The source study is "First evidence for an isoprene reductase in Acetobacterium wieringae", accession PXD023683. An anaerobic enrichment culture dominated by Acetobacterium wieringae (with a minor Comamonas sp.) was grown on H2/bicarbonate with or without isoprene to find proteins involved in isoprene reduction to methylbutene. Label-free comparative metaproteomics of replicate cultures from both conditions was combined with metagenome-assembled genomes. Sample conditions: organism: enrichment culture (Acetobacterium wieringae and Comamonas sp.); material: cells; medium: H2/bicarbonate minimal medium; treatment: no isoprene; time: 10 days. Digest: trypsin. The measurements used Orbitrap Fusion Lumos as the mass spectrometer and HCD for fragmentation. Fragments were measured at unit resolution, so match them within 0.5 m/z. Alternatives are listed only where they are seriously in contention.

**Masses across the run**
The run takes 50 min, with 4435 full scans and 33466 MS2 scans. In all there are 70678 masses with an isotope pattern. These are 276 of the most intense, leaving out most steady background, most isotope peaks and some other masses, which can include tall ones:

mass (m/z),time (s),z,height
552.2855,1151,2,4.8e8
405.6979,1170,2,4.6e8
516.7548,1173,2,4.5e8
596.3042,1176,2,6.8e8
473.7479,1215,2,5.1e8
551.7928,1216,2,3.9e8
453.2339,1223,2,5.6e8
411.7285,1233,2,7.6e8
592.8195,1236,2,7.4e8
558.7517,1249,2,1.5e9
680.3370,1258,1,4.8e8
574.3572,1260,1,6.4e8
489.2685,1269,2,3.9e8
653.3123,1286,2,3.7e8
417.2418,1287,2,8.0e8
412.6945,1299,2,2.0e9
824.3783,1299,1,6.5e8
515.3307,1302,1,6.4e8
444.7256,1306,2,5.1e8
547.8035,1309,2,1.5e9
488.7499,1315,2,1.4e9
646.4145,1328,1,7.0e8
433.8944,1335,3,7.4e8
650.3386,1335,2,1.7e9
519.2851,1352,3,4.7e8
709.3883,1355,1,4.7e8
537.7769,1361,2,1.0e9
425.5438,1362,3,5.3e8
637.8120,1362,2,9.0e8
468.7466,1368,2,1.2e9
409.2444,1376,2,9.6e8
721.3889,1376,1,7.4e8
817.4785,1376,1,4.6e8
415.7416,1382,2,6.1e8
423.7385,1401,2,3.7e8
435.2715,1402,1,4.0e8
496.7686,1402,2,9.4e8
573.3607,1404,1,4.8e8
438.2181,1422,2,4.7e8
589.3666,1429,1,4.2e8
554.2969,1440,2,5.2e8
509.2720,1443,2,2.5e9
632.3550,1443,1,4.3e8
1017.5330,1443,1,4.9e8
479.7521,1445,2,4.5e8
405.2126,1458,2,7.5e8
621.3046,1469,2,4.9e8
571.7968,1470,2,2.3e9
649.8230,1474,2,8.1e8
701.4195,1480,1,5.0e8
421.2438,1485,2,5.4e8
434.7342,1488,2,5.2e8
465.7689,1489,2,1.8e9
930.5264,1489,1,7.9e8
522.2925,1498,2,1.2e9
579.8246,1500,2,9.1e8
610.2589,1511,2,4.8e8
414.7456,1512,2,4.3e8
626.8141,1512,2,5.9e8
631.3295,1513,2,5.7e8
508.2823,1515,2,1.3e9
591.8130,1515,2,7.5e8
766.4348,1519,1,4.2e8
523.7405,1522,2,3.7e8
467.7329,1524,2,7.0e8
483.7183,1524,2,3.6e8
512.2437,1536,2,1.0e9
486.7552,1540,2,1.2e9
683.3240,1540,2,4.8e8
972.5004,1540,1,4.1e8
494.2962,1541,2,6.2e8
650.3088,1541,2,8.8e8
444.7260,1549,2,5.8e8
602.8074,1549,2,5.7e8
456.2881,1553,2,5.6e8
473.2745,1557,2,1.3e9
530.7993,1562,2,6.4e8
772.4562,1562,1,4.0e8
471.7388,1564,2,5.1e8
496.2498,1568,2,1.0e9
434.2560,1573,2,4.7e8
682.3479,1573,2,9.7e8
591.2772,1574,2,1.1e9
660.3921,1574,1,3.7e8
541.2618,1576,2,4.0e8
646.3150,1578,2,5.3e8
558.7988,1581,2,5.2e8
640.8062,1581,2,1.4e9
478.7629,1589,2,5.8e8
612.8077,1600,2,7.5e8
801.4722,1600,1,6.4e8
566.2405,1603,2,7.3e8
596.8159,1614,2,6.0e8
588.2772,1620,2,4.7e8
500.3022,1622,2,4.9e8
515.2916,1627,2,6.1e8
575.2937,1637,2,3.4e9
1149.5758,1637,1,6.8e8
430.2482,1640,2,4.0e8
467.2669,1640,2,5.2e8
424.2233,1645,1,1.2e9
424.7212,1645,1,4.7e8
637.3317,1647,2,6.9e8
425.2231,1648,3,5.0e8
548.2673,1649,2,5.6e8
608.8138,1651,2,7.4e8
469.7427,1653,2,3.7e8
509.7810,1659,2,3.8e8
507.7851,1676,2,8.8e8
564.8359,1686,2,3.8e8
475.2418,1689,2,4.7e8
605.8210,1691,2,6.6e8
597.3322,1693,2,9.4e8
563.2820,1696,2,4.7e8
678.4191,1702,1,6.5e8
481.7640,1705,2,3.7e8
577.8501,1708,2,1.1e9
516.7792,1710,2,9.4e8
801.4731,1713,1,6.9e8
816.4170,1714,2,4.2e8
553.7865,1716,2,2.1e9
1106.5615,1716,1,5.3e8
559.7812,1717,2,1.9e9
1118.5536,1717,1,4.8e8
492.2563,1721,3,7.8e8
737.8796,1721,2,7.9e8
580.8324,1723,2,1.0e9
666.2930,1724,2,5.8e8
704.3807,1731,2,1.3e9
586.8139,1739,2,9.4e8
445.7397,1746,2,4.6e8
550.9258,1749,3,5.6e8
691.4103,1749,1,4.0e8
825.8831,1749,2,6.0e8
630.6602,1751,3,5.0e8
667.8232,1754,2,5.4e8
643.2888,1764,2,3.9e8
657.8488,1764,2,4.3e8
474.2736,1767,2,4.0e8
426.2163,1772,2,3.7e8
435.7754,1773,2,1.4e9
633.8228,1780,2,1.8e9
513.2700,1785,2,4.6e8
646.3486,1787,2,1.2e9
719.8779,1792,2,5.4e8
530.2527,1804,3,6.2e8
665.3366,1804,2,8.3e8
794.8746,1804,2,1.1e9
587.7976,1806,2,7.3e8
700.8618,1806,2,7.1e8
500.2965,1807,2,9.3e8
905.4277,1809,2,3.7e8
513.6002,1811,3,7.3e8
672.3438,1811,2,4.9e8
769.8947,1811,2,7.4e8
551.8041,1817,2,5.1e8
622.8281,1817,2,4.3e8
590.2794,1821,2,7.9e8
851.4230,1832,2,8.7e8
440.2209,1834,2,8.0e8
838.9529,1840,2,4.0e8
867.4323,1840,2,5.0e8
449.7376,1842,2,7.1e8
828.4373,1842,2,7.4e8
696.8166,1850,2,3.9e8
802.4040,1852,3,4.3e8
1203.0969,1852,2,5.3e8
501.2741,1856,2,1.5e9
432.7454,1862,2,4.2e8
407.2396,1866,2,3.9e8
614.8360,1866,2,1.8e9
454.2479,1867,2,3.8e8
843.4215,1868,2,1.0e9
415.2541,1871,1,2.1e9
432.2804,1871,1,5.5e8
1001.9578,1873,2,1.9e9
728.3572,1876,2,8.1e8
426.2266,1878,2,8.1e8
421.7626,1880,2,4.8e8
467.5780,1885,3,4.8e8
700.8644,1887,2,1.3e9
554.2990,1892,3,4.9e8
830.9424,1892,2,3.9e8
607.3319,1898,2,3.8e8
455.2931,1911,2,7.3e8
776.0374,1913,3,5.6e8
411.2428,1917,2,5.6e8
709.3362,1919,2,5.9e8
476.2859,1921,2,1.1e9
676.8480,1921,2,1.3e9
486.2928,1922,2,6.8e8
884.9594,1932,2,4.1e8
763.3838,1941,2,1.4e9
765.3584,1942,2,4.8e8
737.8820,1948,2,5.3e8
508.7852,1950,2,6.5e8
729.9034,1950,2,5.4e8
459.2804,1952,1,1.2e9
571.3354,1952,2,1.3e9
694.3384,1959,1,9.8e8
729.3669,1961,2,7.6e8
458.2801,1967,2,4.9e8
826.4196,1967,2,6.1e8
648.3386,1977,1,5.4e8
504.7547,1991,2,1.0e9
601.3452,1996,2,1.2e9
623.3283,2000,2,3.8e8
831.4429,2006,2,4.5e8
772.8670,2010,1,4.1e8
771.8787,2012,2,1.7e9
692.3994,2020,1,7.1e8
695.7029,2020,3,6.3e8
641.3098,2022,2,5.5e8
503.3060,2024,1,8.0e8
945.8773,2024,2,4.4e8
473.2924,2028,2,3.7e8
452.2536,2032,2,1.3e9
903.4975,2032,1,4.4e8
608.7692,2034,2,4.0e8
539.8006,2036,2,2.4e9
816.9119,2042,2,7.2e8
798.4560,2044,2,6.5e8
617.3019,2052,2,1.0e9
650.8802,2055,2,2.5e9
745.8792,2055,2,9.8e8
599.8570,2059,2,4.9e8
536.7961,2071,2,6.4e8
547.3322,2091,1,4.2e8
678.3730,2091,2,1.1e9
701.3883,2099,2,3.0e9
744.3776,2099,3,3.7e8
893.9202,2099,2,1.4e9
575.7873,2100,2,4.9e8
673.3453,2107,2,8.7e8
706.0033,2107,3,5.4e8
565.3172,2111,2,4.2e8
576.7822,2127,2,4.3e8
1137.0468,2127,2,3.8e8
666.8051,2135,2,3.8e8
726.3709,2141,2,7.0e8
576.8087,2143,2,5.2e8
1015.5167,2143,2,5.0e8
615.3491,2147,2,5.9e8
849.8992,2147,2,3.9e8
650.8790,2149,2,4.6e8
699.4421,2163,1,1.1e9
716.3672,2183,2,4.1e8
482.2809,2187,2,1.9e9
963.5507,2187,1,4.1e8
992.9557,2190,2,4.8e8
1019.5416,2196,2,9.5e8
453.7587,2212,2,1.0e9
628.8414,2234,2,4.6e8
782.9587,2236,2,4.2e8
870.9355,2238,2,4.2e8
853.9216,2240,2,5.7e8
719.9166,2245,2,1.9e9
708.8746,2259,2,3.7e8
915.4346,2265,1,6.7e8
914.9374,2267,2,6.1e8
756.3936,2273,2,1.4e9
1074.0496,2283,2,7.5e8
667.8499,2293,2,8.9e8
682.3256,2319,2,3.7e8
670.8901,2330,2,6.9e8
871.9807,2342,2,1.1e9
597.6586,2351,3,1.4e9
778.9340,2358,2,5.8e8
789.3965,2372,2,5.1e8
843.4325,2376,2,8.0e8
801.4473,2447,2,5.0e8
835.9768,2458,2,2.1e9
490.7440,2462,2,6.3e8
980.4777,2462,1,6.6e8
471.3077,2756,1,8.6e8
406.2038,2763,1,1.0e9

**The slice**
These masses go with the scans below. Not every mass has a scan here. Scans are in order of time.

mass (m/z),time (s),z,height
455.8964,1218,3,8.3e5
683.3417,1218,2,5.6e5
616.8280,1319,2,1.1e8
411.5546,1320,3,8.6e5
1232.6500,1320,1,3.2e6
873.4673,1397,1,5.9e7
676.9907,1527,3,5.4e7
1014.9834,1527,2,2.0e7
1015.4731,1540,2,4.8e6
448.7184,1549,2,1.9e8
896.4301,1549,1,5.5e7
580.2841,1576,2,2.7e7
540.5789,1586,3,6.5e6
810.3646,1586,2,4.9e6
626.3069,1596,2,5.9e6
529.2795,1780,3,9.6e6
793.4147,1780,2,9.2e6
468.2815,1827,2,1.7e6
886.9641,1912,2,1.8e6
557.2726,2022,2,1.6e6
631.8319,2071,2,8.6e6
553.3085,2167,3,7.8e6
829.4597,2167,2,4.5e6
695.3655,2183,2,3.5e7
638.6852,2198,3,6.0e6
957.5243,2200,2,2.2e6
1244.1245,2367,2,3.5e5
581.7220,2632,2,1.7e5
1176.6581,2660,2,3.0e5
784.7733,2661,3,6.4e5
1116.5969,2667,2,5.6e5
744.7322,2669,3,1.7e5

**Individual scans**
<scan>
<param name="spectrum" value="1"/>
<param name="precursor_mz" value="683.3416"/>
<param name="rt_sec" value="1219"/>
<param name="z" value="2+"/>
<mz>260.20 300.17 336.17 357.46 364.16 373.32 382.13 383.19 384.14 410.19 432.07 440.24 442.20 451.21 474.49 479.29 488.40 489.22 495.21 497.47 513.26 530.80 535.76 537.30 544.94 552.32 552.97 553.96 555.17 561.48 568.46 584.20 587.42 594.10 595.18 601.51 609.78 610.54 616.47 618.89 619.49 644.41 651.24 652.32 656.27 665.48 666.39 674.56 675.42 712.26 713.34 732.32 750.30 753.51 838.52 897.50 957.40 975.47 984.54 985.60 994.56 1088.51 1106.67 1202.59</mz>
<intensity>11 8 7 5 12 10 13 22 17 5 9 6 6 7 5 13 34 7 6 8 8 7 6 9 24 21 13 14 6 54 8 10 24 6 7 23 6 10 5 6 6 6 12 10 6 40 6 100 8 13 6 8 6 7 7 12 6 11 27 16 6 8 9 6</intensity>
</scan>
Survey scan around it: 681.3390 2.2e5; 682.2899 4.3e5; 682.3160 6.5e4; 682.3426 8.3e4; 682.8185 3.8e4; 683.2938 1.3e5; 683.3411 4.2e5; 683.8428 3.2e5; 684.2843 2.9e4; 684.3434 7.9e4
Shortlist:
1. EN(+0.98)HSGSHKDIIK | high, 98%
Ion assignments: {"y2": 260.20, "b3-H2O": 364.16, "y3": 373.32, "b3": 382.13, "b4-H2O": 451.21, "y4": 488.40, "y4 isotope": 489.22, "y10-H2O²⁺": 552.32, "b10²⁺": 553.96, "y10²⁺": 561.48, "b6-H2O": 595.18, "y5": 616.47, "y11²⁺": 618.89, "precursor-H2O²⁺": 674.56, "b7-H2O": 732.32, "b7": 750.30, "y6": 753.51, "y8": 897.50, "b9-H2O": 975.47, "y9": 984.54, "y9 isotope": 985.60, "b10-H2O": 1088.51, "b11-NH3": 1202.59}

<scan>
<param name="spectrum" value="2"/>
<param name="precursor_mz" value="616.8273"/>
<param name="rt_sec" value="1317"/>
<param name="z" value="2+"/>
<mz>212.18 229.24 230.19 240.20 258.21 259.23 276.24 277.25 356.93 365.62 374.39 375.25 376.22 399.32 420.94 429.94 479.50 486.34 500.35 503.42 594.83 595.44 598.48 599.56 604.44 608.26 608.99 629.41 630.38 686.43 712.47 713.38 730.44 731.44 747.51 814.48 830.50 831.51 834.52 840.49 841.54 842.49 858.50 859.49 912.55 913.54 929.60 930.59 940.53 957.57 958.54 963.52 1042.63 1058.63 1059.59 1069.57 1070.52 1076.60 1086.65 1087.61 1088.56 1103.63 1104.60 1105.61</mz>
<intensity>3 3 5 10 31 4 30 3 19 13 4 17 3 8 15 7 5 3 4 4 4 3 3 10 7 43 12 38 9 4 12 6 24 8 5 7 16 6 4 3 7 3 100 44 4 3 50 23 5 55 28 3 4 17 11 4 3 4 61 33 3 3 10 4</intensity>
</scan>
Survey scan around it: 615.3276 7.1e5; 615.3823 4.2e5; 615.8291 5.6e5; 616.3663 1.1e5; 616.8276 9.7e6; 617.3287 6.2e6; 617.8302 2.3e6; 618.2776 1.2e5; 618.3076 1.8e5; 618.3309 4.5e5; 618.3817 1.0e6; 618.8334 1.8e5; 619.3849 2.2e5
Shortlist:
1. RIETETQVEK | high, 99%
Ion assignments: {"y2-H2O": 258.21, "y2": 276.24, "b6-H2O²⁺": 356.93, "y3": 375.25, "y3 isotope": 376.22, "b3": 399.32, "b7-H2O²⁺": 420.94, "y4-NH3": 486.34, "b4": 500.35, "y4": 503.42, "y5": 604.44, "precursor-H2O²⁺": 608.26, "b5": 629.41, "b5 isotope": 630.38, "b6-H2O": 712.47, "b6": 730.44, "b6 isotope": 731.44, "a7": 830.50, "y7": 834.52, "b7-H2O": 840.49, "b7-NH3": 841.54, "b7-NH3 isotope": 842.49, "b7": 858.50, "b7 isotope": 859.49, "b8-NH3": 940.53, "b8": 957.57, "b8 isotope": 958.54, "y8": 963.52, "y9-H2O or a9": 1058.63, "b9-NH3": 1069.57, "b9-NH3 isotope": 1070.52, "y9": 1076.60, "b9": 1086.65, "b9 isotope": 1087.61}

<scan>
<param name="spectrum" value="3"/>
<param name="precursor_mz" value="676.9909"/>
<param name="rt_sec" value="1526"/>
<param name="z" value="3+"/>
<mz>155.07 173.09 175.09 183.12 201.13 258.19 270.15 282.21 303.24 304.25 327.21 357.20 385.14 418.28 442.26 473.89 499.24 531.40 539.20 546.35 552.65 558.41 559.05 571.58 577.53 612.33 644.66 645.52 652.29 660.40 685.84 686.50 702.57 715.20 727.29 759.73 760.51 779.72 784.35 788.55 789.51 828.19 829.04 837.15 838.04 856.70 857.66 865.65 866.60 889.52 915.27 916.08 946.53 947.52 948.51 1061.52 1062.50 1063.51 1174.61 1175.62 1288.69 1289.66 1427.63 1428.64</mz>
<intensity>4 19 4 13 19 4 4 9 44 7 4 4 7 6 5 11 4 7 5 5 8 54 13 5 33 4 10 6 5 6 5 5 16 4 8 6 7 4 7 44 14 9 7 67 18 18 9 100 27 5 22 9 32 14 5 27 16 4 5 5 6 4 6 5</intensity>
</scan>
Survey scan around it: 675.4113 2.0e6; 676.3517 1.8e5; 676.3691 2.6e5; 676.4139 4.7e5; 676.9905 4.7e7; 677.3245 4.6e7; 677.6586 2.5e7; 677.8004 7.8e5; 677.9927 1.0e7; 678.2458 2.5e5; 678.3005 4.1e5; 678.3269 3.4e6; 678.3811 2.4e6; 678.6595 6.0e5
Shortlist:
1. VTVGPGDDNIDGTGANKDQR | high, 99%
Ion assignments: {"a2": 173.09, "y1": 175.09, "b2-H2O": 183.12, "b2": 201.13, "b3-H2O": 282.21, "y2": 303.24, "b4": 357.20, "y3": 418.28, "y9²⁺": 473.89, "y10²⁺": 531.40, "y4": 546.35, "y16-H2O³⁺ or y16-NH3³⁺": 552.65, "y16³⁺": 558.41, "y17³⁺": 577.53, "b13-H2O²⁺": 612.33, "y5": 660.40, "y13²⁺": 702.57, "y15²⁺ or y7": 788.55, "y16-H2O²⁺": 828.19, "y16²⁺": 837.15, "y17-H2O²⁺": 856.70, "y17²⁺": 865.65, "y8": 889.52, "y18²⁺": 915.27, "y9": 946.53, "y9 isotope": 947.52, "y10": 1061.52, "y10 isotope": 1062.50, "y11": 1174.61, "y12": 1288.69, "y12 isotope": 1289.66}

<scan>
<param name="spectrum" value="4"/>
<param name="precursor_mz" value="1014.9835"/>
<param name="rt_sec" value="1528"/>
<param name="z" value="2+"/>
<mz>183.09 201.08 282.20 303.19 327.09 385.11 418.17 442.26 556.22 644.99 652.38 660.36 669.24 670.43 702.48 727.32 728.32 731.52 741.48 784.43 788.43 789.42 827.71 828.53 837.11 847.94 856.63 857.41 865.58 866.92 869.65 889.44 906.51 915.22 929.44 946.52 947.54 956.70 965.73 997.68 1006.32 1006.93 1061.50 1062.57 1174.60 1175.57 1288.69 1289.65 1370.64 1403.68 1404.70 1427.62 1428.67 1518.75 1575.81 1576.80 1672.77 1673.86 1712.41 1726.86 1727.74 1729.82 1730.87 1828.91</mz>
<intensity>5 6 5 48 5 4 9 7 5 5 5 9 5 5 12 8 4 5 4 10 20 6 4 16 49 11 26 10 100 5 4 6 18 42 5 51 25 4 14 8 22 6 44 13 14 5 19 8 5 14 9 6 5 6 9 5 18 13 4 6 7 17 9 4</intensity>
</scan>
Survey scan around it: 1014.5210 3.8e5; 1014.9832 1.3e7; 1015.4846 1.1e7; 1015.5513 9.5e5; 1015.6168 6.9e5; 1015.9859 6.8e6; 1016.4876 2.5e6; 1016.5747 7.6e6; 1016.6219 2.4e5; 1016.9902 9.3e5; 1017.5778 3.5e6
Same neutral mass as scan 3, at another charge and at about the same time. Recurring here: scan 3's y9, y10, y11, y12, y13²⁺, y16²⁺, y17²⁺ and y18²⁺.
Shortlist:
1. VTVGPGDDNIDGTGANKDQR | high, 99%
Ion assignments: {"b2-H2O": 183.09, "b2": 201.08, "b3-H2O": 282.20, "y2": 303.19, "y3": 418.17, "y12²⁺": 644.99, "y5": 660.36, "y13²⁺": 702.48, "y6": 731.52, "b8": 741.48, "y7": 788.43, "y7 isotope": 789.42, "y16²⁺": 837.11, "y17-H2O²⁺": 856.63, "y17²⁺": 865.58, "y8": 889.44, "y18²⁺": 915.22, "y9-NH3": 929.44, "y9": 946.52, "y9 isotope": 947.54, "y19²⁺": 965.73, "precursor-H2O²⁺": 1006.32, "y10": 1061.50, "y10 isotope": 1062.57, "y11": 1174.60, "y11 isotope": 1175.57, "y12": 1288.69, "y12 isotope": 1289.65, "y13": 1403.68, "y13 isotope": 1404.70, "y14": 1518.75, "y15": 1575.81, "y15 isotope": 1576.80, "y16": 1672.77, "y16 isotope": 1673.86, "b18": 1726.86, "b18 isotope": 1727.74, "y17": 1729.82, "y17 isotope": 1730.87, "y18": 1828.91}

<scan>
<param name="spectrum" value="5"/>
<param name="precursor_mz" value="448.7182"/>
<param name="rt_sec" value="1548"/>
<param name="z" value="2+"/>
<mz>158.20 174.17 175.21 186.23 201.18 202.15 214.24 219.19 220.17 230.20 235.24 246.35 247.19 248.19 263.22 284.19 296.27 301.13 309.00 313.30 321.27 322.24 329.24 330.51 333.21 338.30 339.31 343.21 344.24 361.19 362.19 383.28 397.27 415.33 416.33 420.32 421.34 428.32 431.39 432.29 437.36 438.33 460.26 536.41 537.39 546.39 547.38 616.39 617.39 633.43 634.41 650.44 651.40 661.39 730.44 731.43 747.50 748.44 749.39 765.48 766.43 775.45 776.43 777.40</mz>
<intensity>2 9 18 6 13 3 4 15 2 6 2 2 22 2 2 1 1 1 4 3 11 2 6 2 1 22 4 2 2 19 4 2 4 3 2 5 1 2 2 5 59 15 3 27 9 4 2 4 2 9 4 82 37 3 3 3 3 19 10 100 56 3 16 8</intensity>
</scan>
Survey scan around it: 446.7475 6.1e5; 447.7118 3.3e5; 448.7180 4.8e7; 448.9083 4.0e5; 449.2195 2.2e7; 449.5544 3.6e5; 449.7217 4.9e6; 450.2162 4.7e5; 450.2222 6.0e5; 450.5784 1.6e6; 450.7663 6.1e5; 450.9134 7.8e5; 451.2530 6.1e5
Shortlist:
1. MDNVVYR | high, 99%
Ion assignments: {"y1-NH3": 158.20, "y1": 175.21, "a2": 219.19, "b2": 247.19, "y2-NH3": 321.27, "a3": 333.21, "y2": 338.30, "b3-H2O": 343.21, "b3": 361.19, "b3 isotope": 362.19, "y6²⁺": 383.28, "y3-NH3": 420.32, "y3-NH3 isotope": 421.34, "a4": 432.29, "y3": 437.36, "y3 isotope": 438.33, "b4": 460.26, "y4": 536.41, "y4 isotope": 537.39, "y5-NH3": 633.43, "y5-NH3 isotope": 634.41, "y5": 650.44, "y5 isotope": 651.40, "y6-H2O": 747.50, "y6-NH3": 748.44, "y6-NH3 isotope": 749.39, "y6": 765.48, "y6 isotope": 766.43}

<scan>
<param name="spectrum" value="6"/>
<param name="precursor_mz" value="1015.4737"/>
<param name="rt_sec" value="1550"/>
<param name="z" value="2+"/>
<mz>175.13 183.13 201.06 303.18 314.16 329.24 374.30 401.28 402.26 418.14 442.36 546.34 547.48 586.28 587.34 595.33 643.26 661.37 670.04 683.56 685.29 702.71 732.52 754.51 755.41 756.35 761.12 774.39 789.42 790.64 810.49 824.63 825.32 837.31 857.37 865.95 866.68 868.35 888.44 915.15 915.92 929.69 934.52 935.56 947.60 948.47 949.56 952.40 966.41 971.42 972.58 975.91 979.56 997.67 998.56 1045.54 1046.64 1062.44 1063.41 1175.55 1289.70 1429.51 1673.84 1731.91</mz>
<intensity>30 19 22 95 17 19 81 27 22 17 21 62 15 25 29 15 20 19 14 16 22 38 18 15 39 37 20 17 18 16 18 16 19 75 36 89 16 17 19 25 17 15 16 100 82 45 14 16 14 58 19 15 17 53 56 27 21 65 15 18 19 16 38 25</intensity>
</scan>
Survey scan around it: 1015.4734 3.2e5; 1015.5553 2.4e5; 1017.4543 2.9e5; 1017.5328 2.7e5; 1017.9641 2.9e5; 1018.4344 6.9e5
Relative to scan 4, the neutral mass is about 0.98 Da heavier. The peaks in common include that scan's b2, y2, y3, y13²⁺ and y17²⁺.
Shortlist:
1. VTVGPGDDNIDGTGAN(+0.98)KDQR | high, 98%
Ion assignments: {"y1": 175.13, "b2-H2O": 183.13, "b2": 201.06, "y2": 303.18, "a4": 329.24, "y3-NH3": 401.28, "y3": 418.14, "y4": 546.34, "y4 isotope": 547.48, "y5-H2O": 643.26, "y5": 661.37, "y13²⁺": 702.71, "y6": 732.52, "y7": 789.42, "y16²⁺ or b9-H2O": 837.31, "y17²⁺": 865.95, "y9": 947.60, "y9 isotope": 948.47, "y10-NH3": 1045.54, "y10-NH3 isotope": 1046.64, "y10": 1062.44, "y10 isotope": 1063.41, "y11": 1175.55, "y12": 1289.70, "y16": 1673.84}

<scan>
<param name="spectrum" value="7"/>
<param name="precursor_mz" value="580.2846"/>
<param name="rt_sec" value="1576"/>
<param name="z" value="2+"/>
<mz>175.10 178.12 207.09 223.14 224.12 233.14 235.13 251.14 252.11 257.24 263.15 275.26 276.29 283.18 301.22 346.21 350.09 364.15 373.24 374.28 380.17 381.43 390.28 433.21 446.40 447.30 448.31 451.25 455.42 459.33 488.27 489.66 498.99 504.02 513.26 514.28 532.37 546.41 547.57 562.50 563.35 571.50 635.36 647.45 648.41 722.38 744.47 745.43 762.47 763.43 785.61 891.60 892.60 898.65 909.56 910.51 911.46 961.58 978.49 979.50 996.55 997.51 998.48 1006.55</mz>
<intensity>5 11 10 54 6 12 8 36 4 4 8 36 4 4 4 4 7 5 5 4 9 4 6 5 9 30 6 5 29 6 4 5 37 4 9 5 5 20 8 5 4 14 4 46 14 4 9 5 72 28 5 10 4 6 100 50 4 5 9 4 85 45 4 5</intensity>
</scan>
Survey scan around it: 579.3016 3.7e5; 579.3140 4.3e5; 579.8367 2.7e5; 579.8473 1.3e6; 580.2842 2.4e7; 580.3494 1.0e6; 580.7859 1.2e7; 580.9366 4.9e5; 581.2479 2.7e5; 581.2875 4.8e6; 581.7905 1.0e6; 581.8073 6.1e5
Shortlist:
1. YSFDTVGDKK | high, 99%
Ion assignments: {"a2": 223.14, "b2-H2O": 233.14, "b2": 251.14, "y2-H2O": 257.24, "y2": 275.26, "b3-H2O": 380.17, "y3": 390.28, "y8-H2O²⁺": 446.40, "y4": 447.30, "y4 isotope": 448.31, "y8²⁺": 455.42, "y9²⁺": 498.99, "b4": 513.26, "y5": 546.41, "y5 isotope": 547.57, "precursor-H2O²⁺": 571.50, "y6": 647.45, "y6 isotope": 648.41, "y7-H2O": 744.47, "y7": 762.47, "y7 isotope": 763.43, "y8-H2O": 891.60, "y8": 909.56, "y8 isotope": 910.51, "y9-H2O": 978.49, "y9": 996.55, "y9 isotope": 997.51}

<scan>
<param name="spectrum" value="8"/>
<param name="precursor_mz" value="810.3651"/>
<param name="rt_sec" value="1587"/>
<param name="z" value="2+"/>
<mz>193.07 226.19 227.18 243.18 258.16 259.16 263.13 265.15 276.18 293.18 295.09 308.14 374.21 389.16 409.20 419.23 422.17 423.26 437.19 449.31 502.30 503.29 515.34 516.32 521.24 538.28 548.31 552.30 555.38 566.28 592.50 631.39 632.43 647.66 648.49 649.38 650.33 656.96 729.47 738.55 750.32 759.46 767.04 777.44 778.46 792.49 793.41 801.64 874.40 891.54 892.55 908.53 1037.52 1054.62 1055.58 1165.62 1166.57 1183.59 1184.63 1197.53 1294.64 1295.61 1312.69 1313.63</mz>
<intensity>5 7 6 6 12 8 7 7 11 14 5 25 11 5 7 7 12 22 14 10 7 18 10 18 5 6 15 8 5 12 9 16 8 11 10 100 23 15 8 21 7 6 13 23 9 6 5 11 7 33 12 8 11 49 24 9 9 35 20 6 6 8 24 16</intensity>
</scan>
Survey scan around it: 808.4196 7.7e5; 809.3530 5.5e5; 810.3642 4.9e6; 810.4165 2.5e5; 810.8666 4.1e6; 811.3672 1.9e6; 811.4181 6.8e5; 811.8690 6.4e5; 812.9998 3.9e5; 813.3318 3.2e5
Shortlist:
1. SGYEEYNKPEFEK | high, 99%
Ion assignments: {"y2-H2O": 258.16, "y2": 276.18, "b3": 308.14, "y6²⁺": 389.16, "a4": 409.20, "b4-H2O": 419.23, "y3": 423.26, "b4": 437.19, "a5": 538.28, "b5-H2O": 548.31, "y4": 552.30, "b5": 566.28, "y9²⁺": 592.50, "y5-H2O": 631.39, "y5-H2O isotope": 632.43, "y5": 649.38, "y5 isotope": 650.33, "y10²⁺": 656.96, "y11²⁺": 738.55, "y6-H2O": 759.46, "y12²⁺": 767.04, "y6": 777.44, "y6 isotope": 778.46, "precursor-H2O²⁺": 801.64, "y7-NH3": 874.40, "y7": 891.54, "y7 isotope": 892.55, "y8-NH3": 1037.52, "y8": 1054.62, "y8 isotope": 1055.58, "y9-H2O": 1165.62, "y9-NH3": 1166.57, "y9": 1183.59, "y9 isotope": 1184.63, "b10": 1197.53, "y10-H2O": 1294.64, "y10-NH3": 1295.61, "y10": 1312.69, "y10 isotope": 1313.63}

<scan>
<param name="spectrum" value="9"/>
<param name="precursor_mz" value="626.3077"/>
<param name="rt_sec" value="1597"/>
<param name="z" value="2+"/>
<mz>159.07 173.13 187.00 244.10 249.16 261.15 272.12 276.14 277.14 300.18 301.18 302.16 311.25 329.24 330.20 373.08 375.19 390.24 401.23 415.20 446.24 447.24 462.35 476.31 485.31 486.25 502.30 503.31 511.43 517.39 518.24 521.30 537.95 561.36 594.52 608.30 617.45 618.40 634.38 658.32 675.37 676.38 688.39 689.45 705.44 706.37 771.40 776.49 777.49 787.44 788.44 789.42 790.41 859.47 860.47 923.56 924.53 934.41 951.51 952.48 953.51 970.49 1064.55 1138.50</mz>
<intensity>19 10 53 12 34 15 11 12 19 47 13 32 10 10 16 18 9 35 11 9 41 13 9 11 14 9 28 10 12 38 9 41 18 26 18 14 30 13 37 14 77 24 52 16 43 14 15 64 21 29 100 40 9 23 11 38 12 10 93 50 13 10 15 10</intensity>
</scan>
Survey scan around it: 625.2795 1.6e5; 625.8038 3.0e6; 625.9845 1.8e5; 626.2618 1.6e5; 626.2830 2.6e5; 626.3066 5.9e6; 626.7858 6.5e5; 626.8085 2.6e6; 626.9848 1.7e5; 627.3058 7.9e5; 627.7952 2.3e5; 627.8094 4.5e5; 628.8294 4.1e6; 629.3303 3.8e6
Shortlist:
1. LSQM(+15.99)AAIMNEK | high, 98%
Ion assignments: {"a2": 173.13, "y2": 276.14, "b3-H2O": 311.25, "b3": 329.24, "y3": 390.24, "y8²⁺": 462.35, "b4": 476.31, "y4": 521.30, "precursor-H2O²⁺": 617.45, "y5": 634.38, "y6": 705.44, "y6 isotope": 706.37, "y7": 776.49, "y7 isotope": 777.49, "y8": 923.56, "y8 isotope": 924.53, "y10": 1138.50}

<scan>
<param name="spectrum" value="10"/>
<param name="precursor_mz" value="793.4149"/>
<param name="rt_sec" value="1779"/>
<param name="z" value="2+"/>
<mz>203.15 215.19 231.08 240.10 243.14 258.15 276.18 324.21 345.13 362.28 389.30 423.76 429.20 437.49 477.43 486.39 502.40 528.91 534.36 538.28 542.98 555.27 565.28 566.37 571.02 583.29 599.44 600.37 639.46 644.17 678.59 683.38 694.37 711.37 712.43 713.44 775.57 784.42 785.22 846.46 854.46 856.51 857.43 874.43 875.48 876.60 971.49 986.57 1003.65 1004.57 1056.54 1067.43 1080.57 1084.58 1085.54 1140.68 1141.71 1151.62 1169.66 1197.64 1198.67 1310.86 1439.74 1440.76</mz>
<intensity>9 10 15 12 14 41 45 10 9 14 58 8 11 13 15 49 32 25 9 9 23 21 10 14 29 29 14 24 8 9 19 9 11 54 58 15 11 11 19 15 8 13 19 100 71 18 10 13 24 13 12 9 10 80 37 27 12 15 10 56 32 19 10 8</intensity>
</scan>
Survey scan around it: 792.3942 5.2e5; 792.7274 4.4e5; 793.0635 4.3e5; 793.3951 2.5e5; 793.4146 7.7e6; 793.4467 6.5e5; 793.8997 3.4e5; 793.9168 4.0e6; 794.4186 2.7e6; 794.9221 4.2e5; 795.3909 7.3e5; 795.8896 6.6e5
Shortlist:
1. TENTHQYPIIIEK | high, 99%
Ion assignments: {"a2": 203.15, "b2": 231.08, "y2-H2O": 258.15, "y2": 276.18, "b3": 345.13, "y3": 389.30, "b4-NH3": 429.20, "b8²⁺": 486.39, "y4": 502.40, "b9²⁺": 542.98, "a5": 555.27, "b5-H2O": 565.28, "b5-NH3": 566.37, "y9²⁺": 571.02, "b5": 583.29, "b10²⁺": 599.44, "y11²⁺": 678.59, "a6": 683.38, "b6-NH3": 694.37, "b6": 711.37, "y6": 712.43, "y6 isotope": 713.44, "precursor-H2O²⁺": 784.42, "a7": 846.46, "b7-H2O": 856.51, "b7-NH3": 857.43, "b7": 874.43, "b8": 971.49, "y8-NH3": 986.57, "y8": 1003.65, "y8 isotope": 1004.57, "a9": 1056.54, "b9-NH3": 1067.43, "b9": 1084.58, "b9 isotope": 1085.54, "y9": 1140.68, "y9 isotope": 1141.71, "a10": 1169.66, "b10": 1197.64, "b10 isotope": 1198.67, "b11": 1310.86, "b12": 1439.74, "b12 isotope": 1440.76}

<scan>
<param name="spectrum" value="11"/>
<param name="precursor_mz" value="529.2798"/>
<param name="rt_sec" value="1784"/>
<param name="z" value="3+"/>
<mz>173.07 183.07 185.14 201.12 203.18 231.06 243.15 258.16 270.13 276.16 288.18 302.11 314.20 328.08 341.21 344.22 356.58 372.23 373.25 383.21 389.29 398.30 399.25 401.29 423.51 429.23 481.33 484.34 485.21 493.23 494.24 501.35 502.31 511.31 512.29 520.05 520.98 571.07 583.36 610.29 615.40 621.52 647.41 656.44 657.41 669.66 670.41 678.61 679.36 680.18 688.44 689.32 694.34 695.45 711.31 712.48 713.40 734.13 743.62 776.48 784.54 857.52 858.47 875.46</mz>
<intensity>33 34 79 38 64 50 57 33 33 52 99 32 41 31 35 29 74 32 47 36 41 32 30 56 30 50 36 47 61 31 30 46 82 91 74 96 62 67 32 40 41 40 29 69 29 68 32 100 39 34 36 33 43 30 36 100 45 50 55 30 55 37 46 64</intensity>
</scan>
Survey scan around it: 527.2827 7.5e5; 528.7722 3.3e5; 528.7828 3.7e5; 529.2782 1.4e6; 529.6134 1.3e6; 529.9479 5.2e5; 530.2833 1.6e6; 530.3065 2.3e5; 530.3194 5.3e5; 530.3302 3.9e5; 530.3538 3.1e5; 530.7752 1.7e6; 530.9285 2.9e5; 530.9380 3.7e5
Same neutral mass as scan 10, in a different charge state and at about the same time. Shared peaks include scan 10's b2, b6, y2, y3, y4, y6, y9²⁺ and y11²⁺.
Shortlist:
1. TENTHQYPIIIEK | high, 99%
Ion assignments: {"a2": 203.18, "b2": 231.06, "y2": 276.16, "y6²⁺ or b6²⁺": 356.58, "y3": 389.29, "y4": 502.31, "y9²⁺": 571.07, "y5": 615.40, "y10²⁺": 621.52, "y11²⁺": 678.61, "b6": 711.31, "y6": 712.48, "y6 isotope": 713.40, "y7": 875.46}

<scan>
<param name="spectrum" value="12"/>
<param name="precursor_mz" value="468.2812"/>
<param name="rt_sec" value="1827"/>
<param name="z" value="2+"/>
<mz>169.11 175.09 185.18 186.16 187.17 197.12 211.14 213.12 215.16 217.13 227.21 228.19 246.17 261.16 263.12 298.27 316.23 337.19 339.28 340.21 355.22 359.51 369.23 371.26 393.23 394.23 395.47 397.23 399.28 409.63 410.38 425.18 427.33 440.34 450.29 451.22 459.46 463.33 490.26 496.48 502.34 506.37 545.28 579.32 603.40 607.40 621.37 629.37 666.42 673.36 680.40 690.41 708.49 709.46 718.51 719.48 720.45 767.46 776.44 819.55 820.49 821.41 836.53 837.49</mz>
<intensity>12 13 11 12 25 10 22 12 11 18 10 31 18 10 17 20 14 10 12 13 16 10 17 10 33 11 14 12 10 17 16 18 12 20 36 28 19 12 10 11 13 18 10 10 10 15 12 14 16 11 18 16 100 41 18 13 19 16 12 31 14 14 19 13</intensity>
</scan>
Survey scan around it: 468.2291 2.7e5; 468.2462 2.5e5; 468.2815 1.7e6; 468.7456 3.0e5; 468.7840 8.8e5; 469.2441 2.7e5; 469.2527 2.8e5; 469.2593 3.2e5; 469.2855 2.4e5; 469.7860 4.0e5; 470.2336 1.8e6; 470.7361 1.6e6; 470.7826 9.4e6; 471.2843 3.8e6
Shortlist:
1. VQTTIFVK | fairly high, 95%
Ion assignments: {"b2-NH3": 211.14, "b2": 228.19, "y2": 246.17, "y3": 393.23, "y3 isotope": 394.23, "precursor-H2O²⁺": 459.46, "y4": 506.37, "y5": 607.40, "b6-NH3": 673.36, "b6": 690.41, "y6": 708.49, "y6 isotope": 709.46, "y7-NH3": 819.55, "y7-NH3 isotope": 820.49, "y7": 836.53, "y7 isotope": 837.49}

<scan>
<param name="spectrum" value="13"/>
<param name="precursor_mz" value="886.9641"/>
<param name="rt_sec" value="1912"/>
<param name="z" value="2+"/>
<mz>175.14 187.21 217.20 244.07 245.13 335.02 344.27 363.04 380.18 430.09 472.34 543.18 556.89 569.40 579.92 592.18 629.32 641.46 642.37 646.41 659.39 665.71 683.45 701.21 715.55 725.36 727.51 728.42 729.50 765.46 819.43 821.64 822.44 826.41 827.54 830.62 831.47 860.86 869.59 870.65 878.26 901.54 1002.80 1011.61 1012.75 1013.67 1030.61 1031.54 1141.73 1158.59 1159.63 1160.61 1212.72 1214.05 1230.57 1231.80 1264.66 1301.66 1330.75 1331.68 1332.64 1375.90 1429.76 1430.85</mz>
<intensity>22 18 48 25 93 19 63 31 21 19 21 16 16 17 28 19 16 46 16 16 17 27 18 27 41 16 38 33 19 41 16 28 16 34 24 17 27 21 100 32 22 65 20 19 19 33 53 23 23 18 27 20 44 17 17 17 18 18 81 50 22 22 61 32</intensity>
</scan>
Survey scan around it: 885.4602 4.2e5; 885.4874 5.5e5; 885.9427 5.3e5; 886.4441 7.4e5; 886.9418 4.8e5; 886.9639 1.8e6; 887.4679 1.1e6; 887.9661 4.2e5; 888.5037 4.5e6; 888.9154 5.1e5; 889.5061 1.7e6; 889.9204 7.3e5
Shortlist:
1. MLVVGDKEAEGGDLALR | high, 99%
Ion assignments: {"y1": 175.14, "a2": 217.20, "b2": 245.13, "b3": 344.27, "y4 or a5": 472.34, "y5-H2O": 569.40, "y11²⁺": 579.92, "y7-H2O": 683.45, "y14²⁺": 715.55, "b7-H2O": 725.36, "y16²⁺": 821.64, "y8": 830.62, "precursor-H2O²⁺": 878.26, "y9": 901.54, "y10": 1030.61, "y10 isotope": 1031.54, "y11": 1158.59, "b13": 1301.66, "y13": 1330.75, "y13 isotope": 1331.68, "y14": 1429.76, "y14 isotope": 1430.85}

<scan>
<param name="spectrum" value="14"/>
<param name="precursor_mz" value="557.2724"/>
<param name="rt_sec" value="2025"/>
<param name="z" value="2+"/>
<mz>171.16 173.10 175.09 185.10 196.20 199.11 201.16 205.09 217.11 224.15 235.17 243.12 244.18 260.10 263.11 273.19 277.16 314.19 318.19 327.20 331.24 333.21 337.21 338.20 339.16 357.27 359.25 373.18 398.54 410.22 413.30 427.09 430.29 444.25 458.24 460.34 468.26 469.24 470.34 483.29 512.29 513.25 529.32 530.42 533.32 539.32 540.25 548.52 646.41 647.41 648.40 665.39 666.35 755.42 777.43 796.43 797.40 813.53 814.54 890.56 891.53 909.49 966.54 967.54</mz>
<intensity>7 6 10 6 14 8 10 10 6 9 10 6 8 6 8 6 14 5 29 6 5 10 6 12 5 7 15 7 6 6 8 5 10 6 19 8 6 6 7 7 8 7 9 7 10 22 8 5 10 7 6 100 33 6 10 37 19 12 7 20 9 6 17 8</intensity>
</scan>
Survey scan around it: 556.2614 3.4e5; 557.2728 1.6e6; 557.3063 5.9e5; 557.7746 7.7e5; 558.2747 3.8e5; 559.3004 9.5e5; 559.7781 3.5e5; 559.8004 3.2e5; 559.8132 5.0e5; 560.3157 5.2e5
Shortlist:
1. FGIMPTEYR | high, 99%
Ion assignments: {"y1": 175.09, "b2": 205.09, "b3": 318.19, "y5²⁺": 333.21, "y2": 338.20, "y5": 665.39, "y5 isotope": 666.35, "y6": 796.43, "y6 isotope": 797.40, "y7": 909.49, "y8": 966.54, "y8 isotope": 967.54}

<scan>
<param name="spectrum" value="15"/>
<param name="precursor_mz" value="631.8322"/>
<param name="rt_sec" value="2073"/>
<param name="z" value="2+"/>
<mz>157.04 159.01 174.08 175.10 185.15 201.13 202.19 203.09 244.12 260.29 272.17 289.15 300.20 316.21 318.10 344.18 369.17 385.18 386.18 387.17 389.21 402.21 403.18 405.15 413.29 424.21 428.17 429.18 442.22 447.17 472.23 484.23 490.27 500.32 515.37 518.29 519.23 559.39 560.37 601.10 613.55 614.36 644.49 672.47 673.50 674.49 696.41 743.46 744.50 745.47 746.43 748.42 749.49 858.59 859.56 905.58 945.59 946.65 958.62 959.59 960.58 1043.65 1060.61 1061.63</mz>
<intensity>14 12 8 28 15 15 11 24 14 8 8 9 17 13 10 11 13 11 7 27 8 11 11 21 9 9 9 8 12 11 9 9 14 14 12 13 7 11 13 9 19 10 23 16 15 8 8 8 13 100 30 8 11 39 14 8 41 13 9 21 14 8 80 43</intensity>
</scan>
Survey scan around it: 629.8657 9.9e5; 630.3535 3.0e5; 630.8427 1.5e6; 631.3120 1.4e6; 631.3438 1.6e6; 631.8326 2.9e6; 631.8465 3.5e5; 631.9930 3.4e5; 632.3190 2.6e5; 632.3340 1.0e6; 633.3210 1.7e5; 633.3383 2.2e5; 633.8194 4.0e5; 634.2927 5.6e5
Shortlist:
1. TTDSITEILNR | high, 99%
Ion assignments: {"a2 or y1": 175.10, "b2-H2O": 185.15, "b2": 203.09, "y2-NH3": 272.17, "y2": 289.15, "b3-H2O": 300.20, "b3": 318.10, "b4-H2O": 387.17, "y3": 402.21, "b4": 405.15, "a5": 490.27, "b5-H2O": 500.32, "y4": 515.37, "b5": 518.29, "y5": 644.49, "y6": 745.47, "y6 isotope": 746.43, "b7": 748.42, "y7": 858.59, "y7 isotope": 859.56, "y8": 945.59, "y8 isotope": 946.65, "y9-NH3": 1043.65, "y9": 1060.61, "y9 isotope": 1061.63}

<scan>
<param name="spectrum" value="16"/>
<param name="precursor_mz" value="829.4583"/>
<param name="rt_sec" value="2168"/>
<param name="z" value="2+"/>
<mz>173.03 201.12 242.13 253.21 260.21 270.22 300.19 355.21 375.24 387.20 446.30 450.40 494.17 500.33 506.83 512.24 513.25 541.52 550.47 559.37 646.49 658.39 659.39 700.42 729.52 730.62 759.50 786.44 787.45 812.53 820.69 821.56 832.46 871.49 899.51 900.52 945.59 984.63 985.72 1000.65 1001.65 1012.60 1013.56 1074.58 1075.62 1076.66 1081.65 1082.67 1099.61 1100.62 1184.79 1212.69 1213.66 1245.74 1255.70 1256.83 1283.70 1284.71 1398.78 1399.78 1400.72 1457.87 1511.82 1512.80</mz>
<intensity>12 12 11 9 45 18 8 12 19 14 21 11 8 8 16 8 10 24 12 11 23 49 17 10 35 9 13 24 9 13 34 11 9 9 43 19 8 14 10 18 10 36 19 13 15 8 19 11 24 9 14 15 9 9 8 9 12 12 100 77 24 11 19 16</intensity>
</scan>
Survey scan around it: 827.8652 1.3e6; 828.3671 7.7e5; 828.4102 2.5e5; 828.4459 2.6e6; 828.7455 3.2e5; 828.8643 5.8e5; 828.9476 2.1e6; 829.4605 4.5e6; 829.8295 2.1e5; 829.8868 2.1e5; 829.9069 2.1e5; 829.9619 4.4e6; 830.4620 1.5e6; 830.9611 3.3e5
Shortlist:
1. IRDTGDAGLISLADLK | high, 99%
Ion assignments: {"b2-NH3": 253.21, "y2": 260.21, "b2": 270.22, "y3": 375.24, "y4": 446.30, "b9²⁺": 450.40, "b10²⁺": 506.83, "b11²⁺": 550.47, "y5": 559.37, "y6": 646.49, "b6": 658.39, "b6 isotope": 659.39, "b7": 729.52, "b7 isotope": 730.62, "y7": 759.50, "b8": 786.44, "b8 isotope": 787.45, "precursor-H2O²⁺": 820.69, "a9": 871.49, "b9": 899.51, "b9 isotope": 900.52, "a10": 984.63, "y10": 1000.65, "y10 isotope": 1001.65, "b10": 1012.60, "b10 isotope": 1013.56, "b11-H2O": 1081.65, "b11-H2O isotope": 1082.67, "b11": 1099.61, "b11 isotope": 1100.62, "b12": 1212.69, "b12 isotope": 1213.66, "y13-H2O or a13": 1255.70, "b13": 1283.70, "b13 isotope": 1284.71, "b14": 1398.78, "b14 isotope": 1399.78, "b15": 1511.82, "b15 isotope": 1512.80}

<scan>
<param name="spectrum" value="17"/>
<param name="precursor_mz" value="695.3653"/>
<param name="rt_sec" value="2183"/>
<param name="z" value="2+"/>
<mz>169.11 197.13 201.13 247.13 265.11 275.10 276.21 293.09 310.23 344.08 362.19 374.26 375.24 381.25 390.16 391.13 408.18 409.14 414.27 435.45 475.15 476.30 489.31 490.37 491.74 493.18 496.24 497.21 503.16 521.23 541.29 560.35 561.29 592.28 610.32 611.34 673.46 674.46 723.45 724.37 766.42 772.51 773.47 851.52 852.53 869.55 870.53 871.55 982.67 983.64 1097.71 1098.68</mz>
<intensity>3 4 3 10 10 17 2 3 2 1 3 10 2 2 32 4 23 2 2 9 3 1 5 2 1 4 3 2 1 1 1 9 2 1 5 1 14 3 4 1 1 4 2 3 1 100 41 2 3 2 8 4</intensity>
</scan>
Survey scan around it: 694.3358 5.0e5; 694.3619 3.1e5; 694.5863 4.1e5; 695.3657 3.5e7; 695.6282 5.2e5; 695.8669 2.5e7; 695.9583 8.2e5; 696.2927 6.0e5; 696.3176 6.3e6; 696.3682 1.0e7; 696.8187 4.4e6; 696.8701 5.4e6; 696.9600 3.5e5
Shortlist:
1. EYDIPVIADGGIK | high, 99%
Ion assignments: {"a2": 265.11, "b2-H2O": 275.10, "b2": 293.09, "y4": 374.26, "y4 isotope": 375.24, "b3-H2O": 390.16, "b3": 408.18, "b3 isotope": 409.14, "y9²⁺": 435.45, "y5": 489.31, "y5 isotope": 490.37, "a4": 493.18, "b4": 521.23, "y6": 560.35, "y6 isotope": 561.29, "y7": 673.46, "y7 isotope": 674.46, "y8": 772.51, "y8 isotope": 773.47, "y9-H2O": 851.52, "y9": 869.55, "y9 isotope": 870.53, "y10": 982.67, "y10 isotope": 983.64, "y11": 1097.71, "y11 isotope": 1098.68}

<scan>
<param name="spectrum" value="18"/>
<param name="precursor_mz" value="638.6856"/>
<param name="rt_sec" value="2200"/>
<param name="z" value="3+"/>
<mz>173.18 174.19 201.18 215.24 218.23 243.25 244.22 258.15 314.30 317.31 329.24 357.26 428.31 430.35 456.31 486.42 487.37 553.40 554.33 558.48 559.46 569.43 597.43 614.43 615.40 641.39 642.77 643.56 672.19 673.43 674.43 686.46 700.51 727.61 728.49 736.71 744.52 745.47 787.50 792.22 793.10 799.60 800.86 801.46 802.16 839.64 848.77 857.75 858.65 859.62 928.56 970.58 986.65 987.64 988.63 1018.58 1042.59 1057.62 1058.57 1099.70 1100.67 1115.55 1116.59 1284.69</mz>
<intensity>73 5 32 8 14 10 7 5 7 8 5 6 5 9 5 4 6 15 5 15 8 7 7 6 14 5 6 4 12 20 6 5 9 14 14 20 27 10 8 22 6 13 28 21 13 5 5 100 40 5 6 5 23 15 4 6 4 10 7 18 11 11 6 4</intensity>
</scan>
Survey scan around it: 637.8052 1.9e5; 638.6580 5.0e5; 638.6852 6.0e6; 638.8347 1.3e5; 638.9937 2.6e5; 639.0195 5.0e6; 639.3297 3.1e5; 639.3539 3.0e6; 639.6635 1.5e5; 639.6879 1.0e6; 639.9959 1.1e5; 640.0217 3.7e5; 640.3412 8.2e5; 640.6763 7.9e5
Shortlist:
1. SLLEEDKLELANELVAK | high, 99%
Ion assignments: {"a2": 173.18, "b2": 201.18, "y2": 218.23, "b3": 314.30, "y3": 317.31, "y4": 430.35, "y11²⁺": 614.43, "y12²⁺": 672.19, "y6": 673.43, "y6 isotope": 674.43, "y13-H2O²⁺ or y7-NH3": 727.61, "y13²⁺": 736.71, "y7": 744.52, "y7 isotope": 745.47, "a7": 787.50, "y14-H2O²⁺": 792.22, "b14²⁺": 799.60, "y14²⁺": 800.86, "y15²⁺": 857.75, "b8": 928.56, "y9": 986.65, "y9 isotope": 987.64, "b9": 1057.62, "b9 isotope": 1058.57, "y10": 1099.70, "y10 isotope": 1100.67}

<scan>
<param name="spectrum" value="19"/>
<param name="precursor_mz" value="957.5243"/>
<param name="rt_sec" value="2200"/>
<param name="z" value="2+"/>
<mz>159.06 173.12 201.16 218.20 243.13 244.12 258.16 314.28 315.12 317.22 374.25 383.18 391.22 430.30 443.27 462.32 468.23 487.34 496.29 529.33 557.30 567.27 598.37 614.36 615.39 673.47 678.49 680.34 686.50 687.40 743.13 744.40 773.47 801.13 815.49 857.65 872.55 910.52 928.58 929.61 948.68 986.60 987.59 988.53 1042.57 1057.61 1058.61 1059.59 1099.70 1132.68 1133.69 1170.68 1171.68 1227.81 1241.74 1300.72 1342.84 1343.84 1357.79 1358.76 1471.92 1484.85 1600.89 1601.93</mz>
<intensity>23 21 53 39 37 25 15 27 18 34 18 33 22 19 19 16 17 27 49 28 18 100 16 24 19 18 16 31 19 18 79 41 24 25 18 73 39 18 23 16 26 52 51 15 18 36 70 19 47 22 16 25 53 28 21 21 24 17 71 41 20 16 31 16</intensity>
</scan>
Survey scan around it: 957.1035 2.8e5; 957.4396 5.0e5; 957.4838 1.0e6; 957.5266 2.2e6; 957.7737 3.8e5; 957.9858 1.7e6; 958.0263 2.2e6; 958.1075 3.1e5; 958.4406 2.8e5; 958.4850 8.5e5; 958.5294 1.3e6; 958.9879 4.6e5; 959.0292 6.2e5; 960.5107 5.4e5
The same neutral mass as scan 18, in a different charge state and at about the same time. Shared peaks include that scan's y3, y4, y6, y7, y9, y10, y11²⁺ and y14²⁺.
Shortlist:
1. SLLEEDKLELANELVAK | high, 99%
Ion assignments: {"a2": 173.12, "b2": 201.16, "y2": 218.20, "b3": 314.28, "y3": 317.22, "y4": 430.30, "b4": 443.27, "b9²⁺": 529.33, "y11²⁺": 614.36, "y6": 673.47, "b12²⁺": 678.49, "b6": 687.40, "b13²⁺": 743.13, "y7": 744.40, "y14²⁺": 801.13, "b7": 815.49, "y8": 857.65, "b8-H2O": 910.52, "b8": 928.58, "b8 isotope": 929.61, "precursor-H2O²⁺": 948.68, "y9": 986.60, "b9": 1057.61, "y10": 1099.70, "b10": 1170.68, "y11": 1227.81, "b11": 1241.74, "y12": 1342.84, "y12 isotope": 1343.84, "y13": 1471.92, "b13": 1484.85, "y14": 1600.89, "y14 isotope": 1601.93}

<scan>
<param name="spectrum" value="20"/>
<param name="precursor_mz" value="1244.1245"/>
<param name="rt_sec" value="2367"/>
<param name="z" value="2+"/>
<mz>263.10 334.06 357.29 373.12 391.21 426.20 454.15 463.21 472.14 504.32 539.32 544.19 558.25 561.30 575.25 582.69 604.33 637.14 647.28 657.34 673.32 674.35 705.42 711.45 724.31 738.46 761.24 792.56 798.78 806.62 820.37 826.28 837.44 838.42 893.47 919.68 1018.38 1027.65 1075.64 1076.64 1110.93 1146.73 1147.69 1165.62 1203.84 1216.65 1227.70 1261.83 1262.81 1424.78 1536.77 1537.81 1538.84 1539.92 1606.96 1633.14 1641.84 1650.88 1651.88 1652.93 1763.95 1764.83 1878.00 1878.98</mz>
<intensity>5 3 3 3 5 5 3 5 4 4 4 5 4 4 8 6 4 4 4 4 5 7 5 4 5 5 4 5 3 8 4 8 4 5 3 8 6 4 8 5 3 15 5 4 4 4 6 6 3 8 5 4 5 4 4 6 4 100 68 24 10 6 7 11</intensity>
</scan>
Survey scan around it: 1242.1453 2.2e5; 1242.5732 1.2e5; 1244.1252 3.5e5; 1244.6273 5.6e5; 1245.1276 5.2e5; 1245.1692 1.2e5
Shortlist:
1. YVAEFNLPEYDAGVLTTTGVTAR | high, 99%
Ion assignments: {"b2": 263.10, "b4": 463.21, "y6": 604.33, "y7": 705.42, "b6": 724.31, "y8": 806.62, "b7-NH3": 820.37, "b7": 837.44, "y9": 919.68, "y11": 1075.64, "y11 isotope": 1076.64, "y12": 1146.73, "y12 isotope": 1147.69, "y13": 1261.83, "y13 isotope": 1262.81, "y14": 1424.78, "y15-NH3": 1536.77, "y15-NH3 isotope": 1537.81, "y16": 1650.88, "y16 isotope": 1651.88, "y17": 1763.95, "y18": 1878.00}

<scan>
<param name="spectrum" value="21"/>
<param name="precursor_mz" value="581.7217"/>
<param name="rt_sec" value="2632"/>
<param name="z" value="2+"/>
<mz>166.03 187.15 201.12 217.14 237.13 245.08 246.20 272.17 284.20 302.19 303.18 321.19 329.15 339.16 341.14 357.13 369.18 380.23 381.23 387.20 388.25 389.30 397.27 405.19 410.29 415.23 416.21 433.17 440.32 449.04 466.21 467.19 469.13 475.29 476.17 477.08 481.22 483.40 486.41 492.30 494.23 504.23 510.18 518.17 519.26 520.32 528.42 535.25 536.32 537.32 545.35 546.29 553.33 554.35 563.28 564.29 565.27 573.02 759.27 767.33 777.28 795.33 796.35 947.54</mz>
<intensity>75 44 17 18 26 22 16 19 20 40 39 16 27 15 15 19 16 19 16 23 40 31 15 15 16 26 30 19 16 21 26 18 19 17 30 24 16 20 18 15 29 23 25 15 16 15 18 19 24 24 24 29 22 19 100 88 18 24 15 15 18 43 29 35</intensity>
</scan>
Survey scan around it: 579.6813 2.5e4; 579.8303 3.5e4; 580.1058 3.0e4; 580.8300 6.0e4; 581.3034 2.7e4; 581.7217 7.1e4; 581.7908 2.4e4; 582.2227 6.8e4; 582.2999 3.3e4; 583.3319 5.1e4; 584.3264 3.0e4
Shortlist: no confident match

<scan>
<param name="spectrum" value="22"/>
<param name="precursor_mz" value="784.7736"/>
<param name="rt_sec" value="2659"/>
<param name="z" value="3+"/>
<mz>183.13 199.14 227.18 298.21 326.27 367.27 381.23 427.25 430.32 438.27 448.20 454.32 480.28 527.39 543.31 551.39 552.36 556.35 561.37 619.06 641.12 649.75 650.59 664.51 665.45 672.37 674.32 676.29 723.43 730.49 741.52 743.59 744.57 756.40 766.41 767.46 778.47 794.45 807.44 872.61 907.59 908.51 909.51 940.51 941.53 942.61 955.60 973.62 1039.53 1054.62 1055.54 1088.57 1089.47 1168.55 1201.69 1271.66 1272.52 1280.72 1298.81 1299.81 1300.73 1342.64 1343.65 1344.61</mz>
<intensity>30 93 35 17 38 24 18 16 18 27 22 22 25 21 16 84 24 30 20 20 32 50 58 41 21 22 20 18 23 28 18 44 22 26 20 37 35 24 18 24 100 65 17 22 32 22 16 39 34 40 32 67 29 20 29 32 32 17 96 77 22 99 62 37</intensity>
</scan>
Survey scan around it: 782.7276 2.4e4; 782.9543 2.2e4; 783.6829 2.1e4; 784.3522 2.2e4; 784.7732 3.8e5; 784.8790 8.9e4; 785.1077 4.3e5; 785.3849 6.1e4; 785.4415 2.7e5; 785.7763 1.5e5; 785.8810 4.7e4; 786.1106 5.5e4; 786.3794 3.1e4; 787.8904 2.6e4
Shortlist:
1. LPAVVAINEFPLDTEAELALVK | high, 99%
Ion assignments: {"a2": 183.13, "b4": 381.23, "y4": 430.32, "b9²⁺": 454.32, "b5": 480.28, "y5": 543.31, "b6": 551.39, "b6 isotope": 552.36, "y12²⁺": 649.75, "b7": 664.51, "b7 isotope": 665.45, "y6": 672.37, "y13²⁺": 723.43, "y7": 743.59, "y7 isotope": 744.57, "b8": 778.47, "y8": 872.61, "b9": 907.59, "b9 isotope": 908.51, "y9-H2O": 955.60, "y9": 973.62, "b10": 1054.62, "b10 isotope": 1055.54, "y10": 1088.57, "y10 isotope": 1089.47, "y11": 1201.69, "y12": 1298.81, "y12 isotope": 1299.81}

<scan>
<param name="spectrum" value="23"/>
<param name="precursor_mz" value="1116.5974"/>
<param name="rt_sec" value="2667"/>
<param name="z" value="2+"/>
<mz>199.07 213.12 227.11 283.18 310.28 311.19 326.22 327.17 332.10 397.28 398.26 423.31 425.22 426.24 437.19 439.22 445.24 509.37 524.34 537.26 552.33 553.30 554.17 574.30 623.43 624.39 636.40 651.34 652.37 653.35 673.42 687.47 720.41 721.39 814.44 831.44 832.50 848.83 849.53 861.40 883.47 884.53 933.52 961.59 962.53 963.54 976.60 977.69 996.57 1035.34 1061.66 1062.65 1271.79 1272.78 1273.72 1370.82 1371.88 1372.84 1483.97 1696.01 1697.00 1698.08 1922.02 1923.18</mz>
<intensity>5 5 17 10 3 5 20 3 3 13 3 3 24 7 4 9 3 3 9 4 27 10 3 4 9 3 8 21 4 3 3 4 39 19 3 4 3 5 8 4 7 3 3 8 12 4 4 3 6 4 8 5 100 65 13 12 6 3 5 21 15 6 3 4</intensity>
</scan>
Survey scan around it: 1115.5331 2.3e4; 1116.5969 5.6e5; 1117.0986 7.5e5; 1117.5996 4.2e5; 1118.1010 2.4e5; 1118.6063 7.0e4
Shortlist:
1. YFPEPDLVPIVLEPAYIEK | high, 99%
Ion assignments: {"a2": 283.18, "b2": 311.19, "a4": 509.37, "b4": 537.26, "y4": 552.33, "y4 isotope": 553.30, "y5": 623.43, "y5 isotope": 624.39, "y11²⁺": 636.40, "y6": 720.41, "y7-H2O": 831.44, "y7": 849.53, "a8": 933.52, "b8 or y17²⁺": 961.59, "y8": 962.53, "y8 isotope": 963.54, "y18²⁺": 1035.34, "y9": 1061.66, "y9 isotope": 1062.65, "y11": 1271.79, "y11 isotope": 1272.78, "y12": 1370.82, "y12 isotope": 1371.88, "y13": 1483.97, "y15": 1696.01, "y15 isotope": 1697.00, "y17": 1922.02, "y17 isotope": 1923.18}

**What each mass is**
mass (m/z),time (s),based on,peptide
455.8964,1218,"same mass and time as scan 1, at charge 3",EN(+0.98)HSGSHKDIIK
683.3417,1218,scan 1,EN(+0.98)HSGSHKDIIK
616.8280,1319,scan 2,RIETETQVEK
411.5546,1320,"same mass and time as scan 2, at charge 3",RIETETQVEK
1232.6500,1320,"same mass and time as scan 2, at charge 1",RIETETQVEK
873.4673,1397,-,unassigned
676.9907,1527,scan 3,VTVGPGDDNIDGTGANKDQR
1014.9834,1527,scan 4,VTVGPGDDNIDGTGANKDQR
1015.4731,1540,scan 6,VTVGPGDDNIDGTGAN(+0.98)KDQR
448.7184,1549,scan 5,MDNVVYR
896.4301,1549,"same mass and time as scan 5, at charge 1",MDNVVYR
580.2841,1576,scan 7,YSFDTVGDKK
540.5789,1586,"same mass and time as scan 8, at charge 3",SGYEEYNKPEFEK
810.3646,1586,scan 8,SGYEEYNKPEFEK
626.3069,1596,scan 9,LSQM(+15.99)AAIMNEK
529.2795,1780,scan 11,TENTHQYPIIIEK
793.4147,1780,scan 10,TENTHQYPIIIEK
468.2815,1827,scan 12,VQTTIFVK
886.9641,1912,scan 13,MLVVGDKEAEGGDLALR
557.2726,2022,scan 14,FGIMPTEYR
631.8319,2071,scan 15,TTDSITEILNR
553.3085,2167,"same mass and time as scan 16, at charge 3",IRDTGDAGLISLADLK
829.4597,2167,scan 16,IRDTGDAGLISLADLK
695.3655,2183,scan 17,EYDIPVIADGGIK
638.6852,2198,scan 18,SLLEEDKLELANELVAK
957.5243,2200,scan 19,SLLEEDKLELANELVAK
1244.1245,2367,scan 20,YVAEFNLPEYDAGVLTTTGVTAR
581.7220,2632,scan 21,unassigned
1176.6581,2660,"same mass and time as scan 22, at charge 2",LPAVVAINEFPLDTEAELALVK
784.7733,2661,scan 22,LPAVVAINEFPLDTEAELALVK
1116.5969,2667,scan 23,YFPEPDLVPIVLEPAYIEK
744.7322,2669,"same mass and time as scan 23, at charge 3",YFPEPDLVPIVLEPAYIEK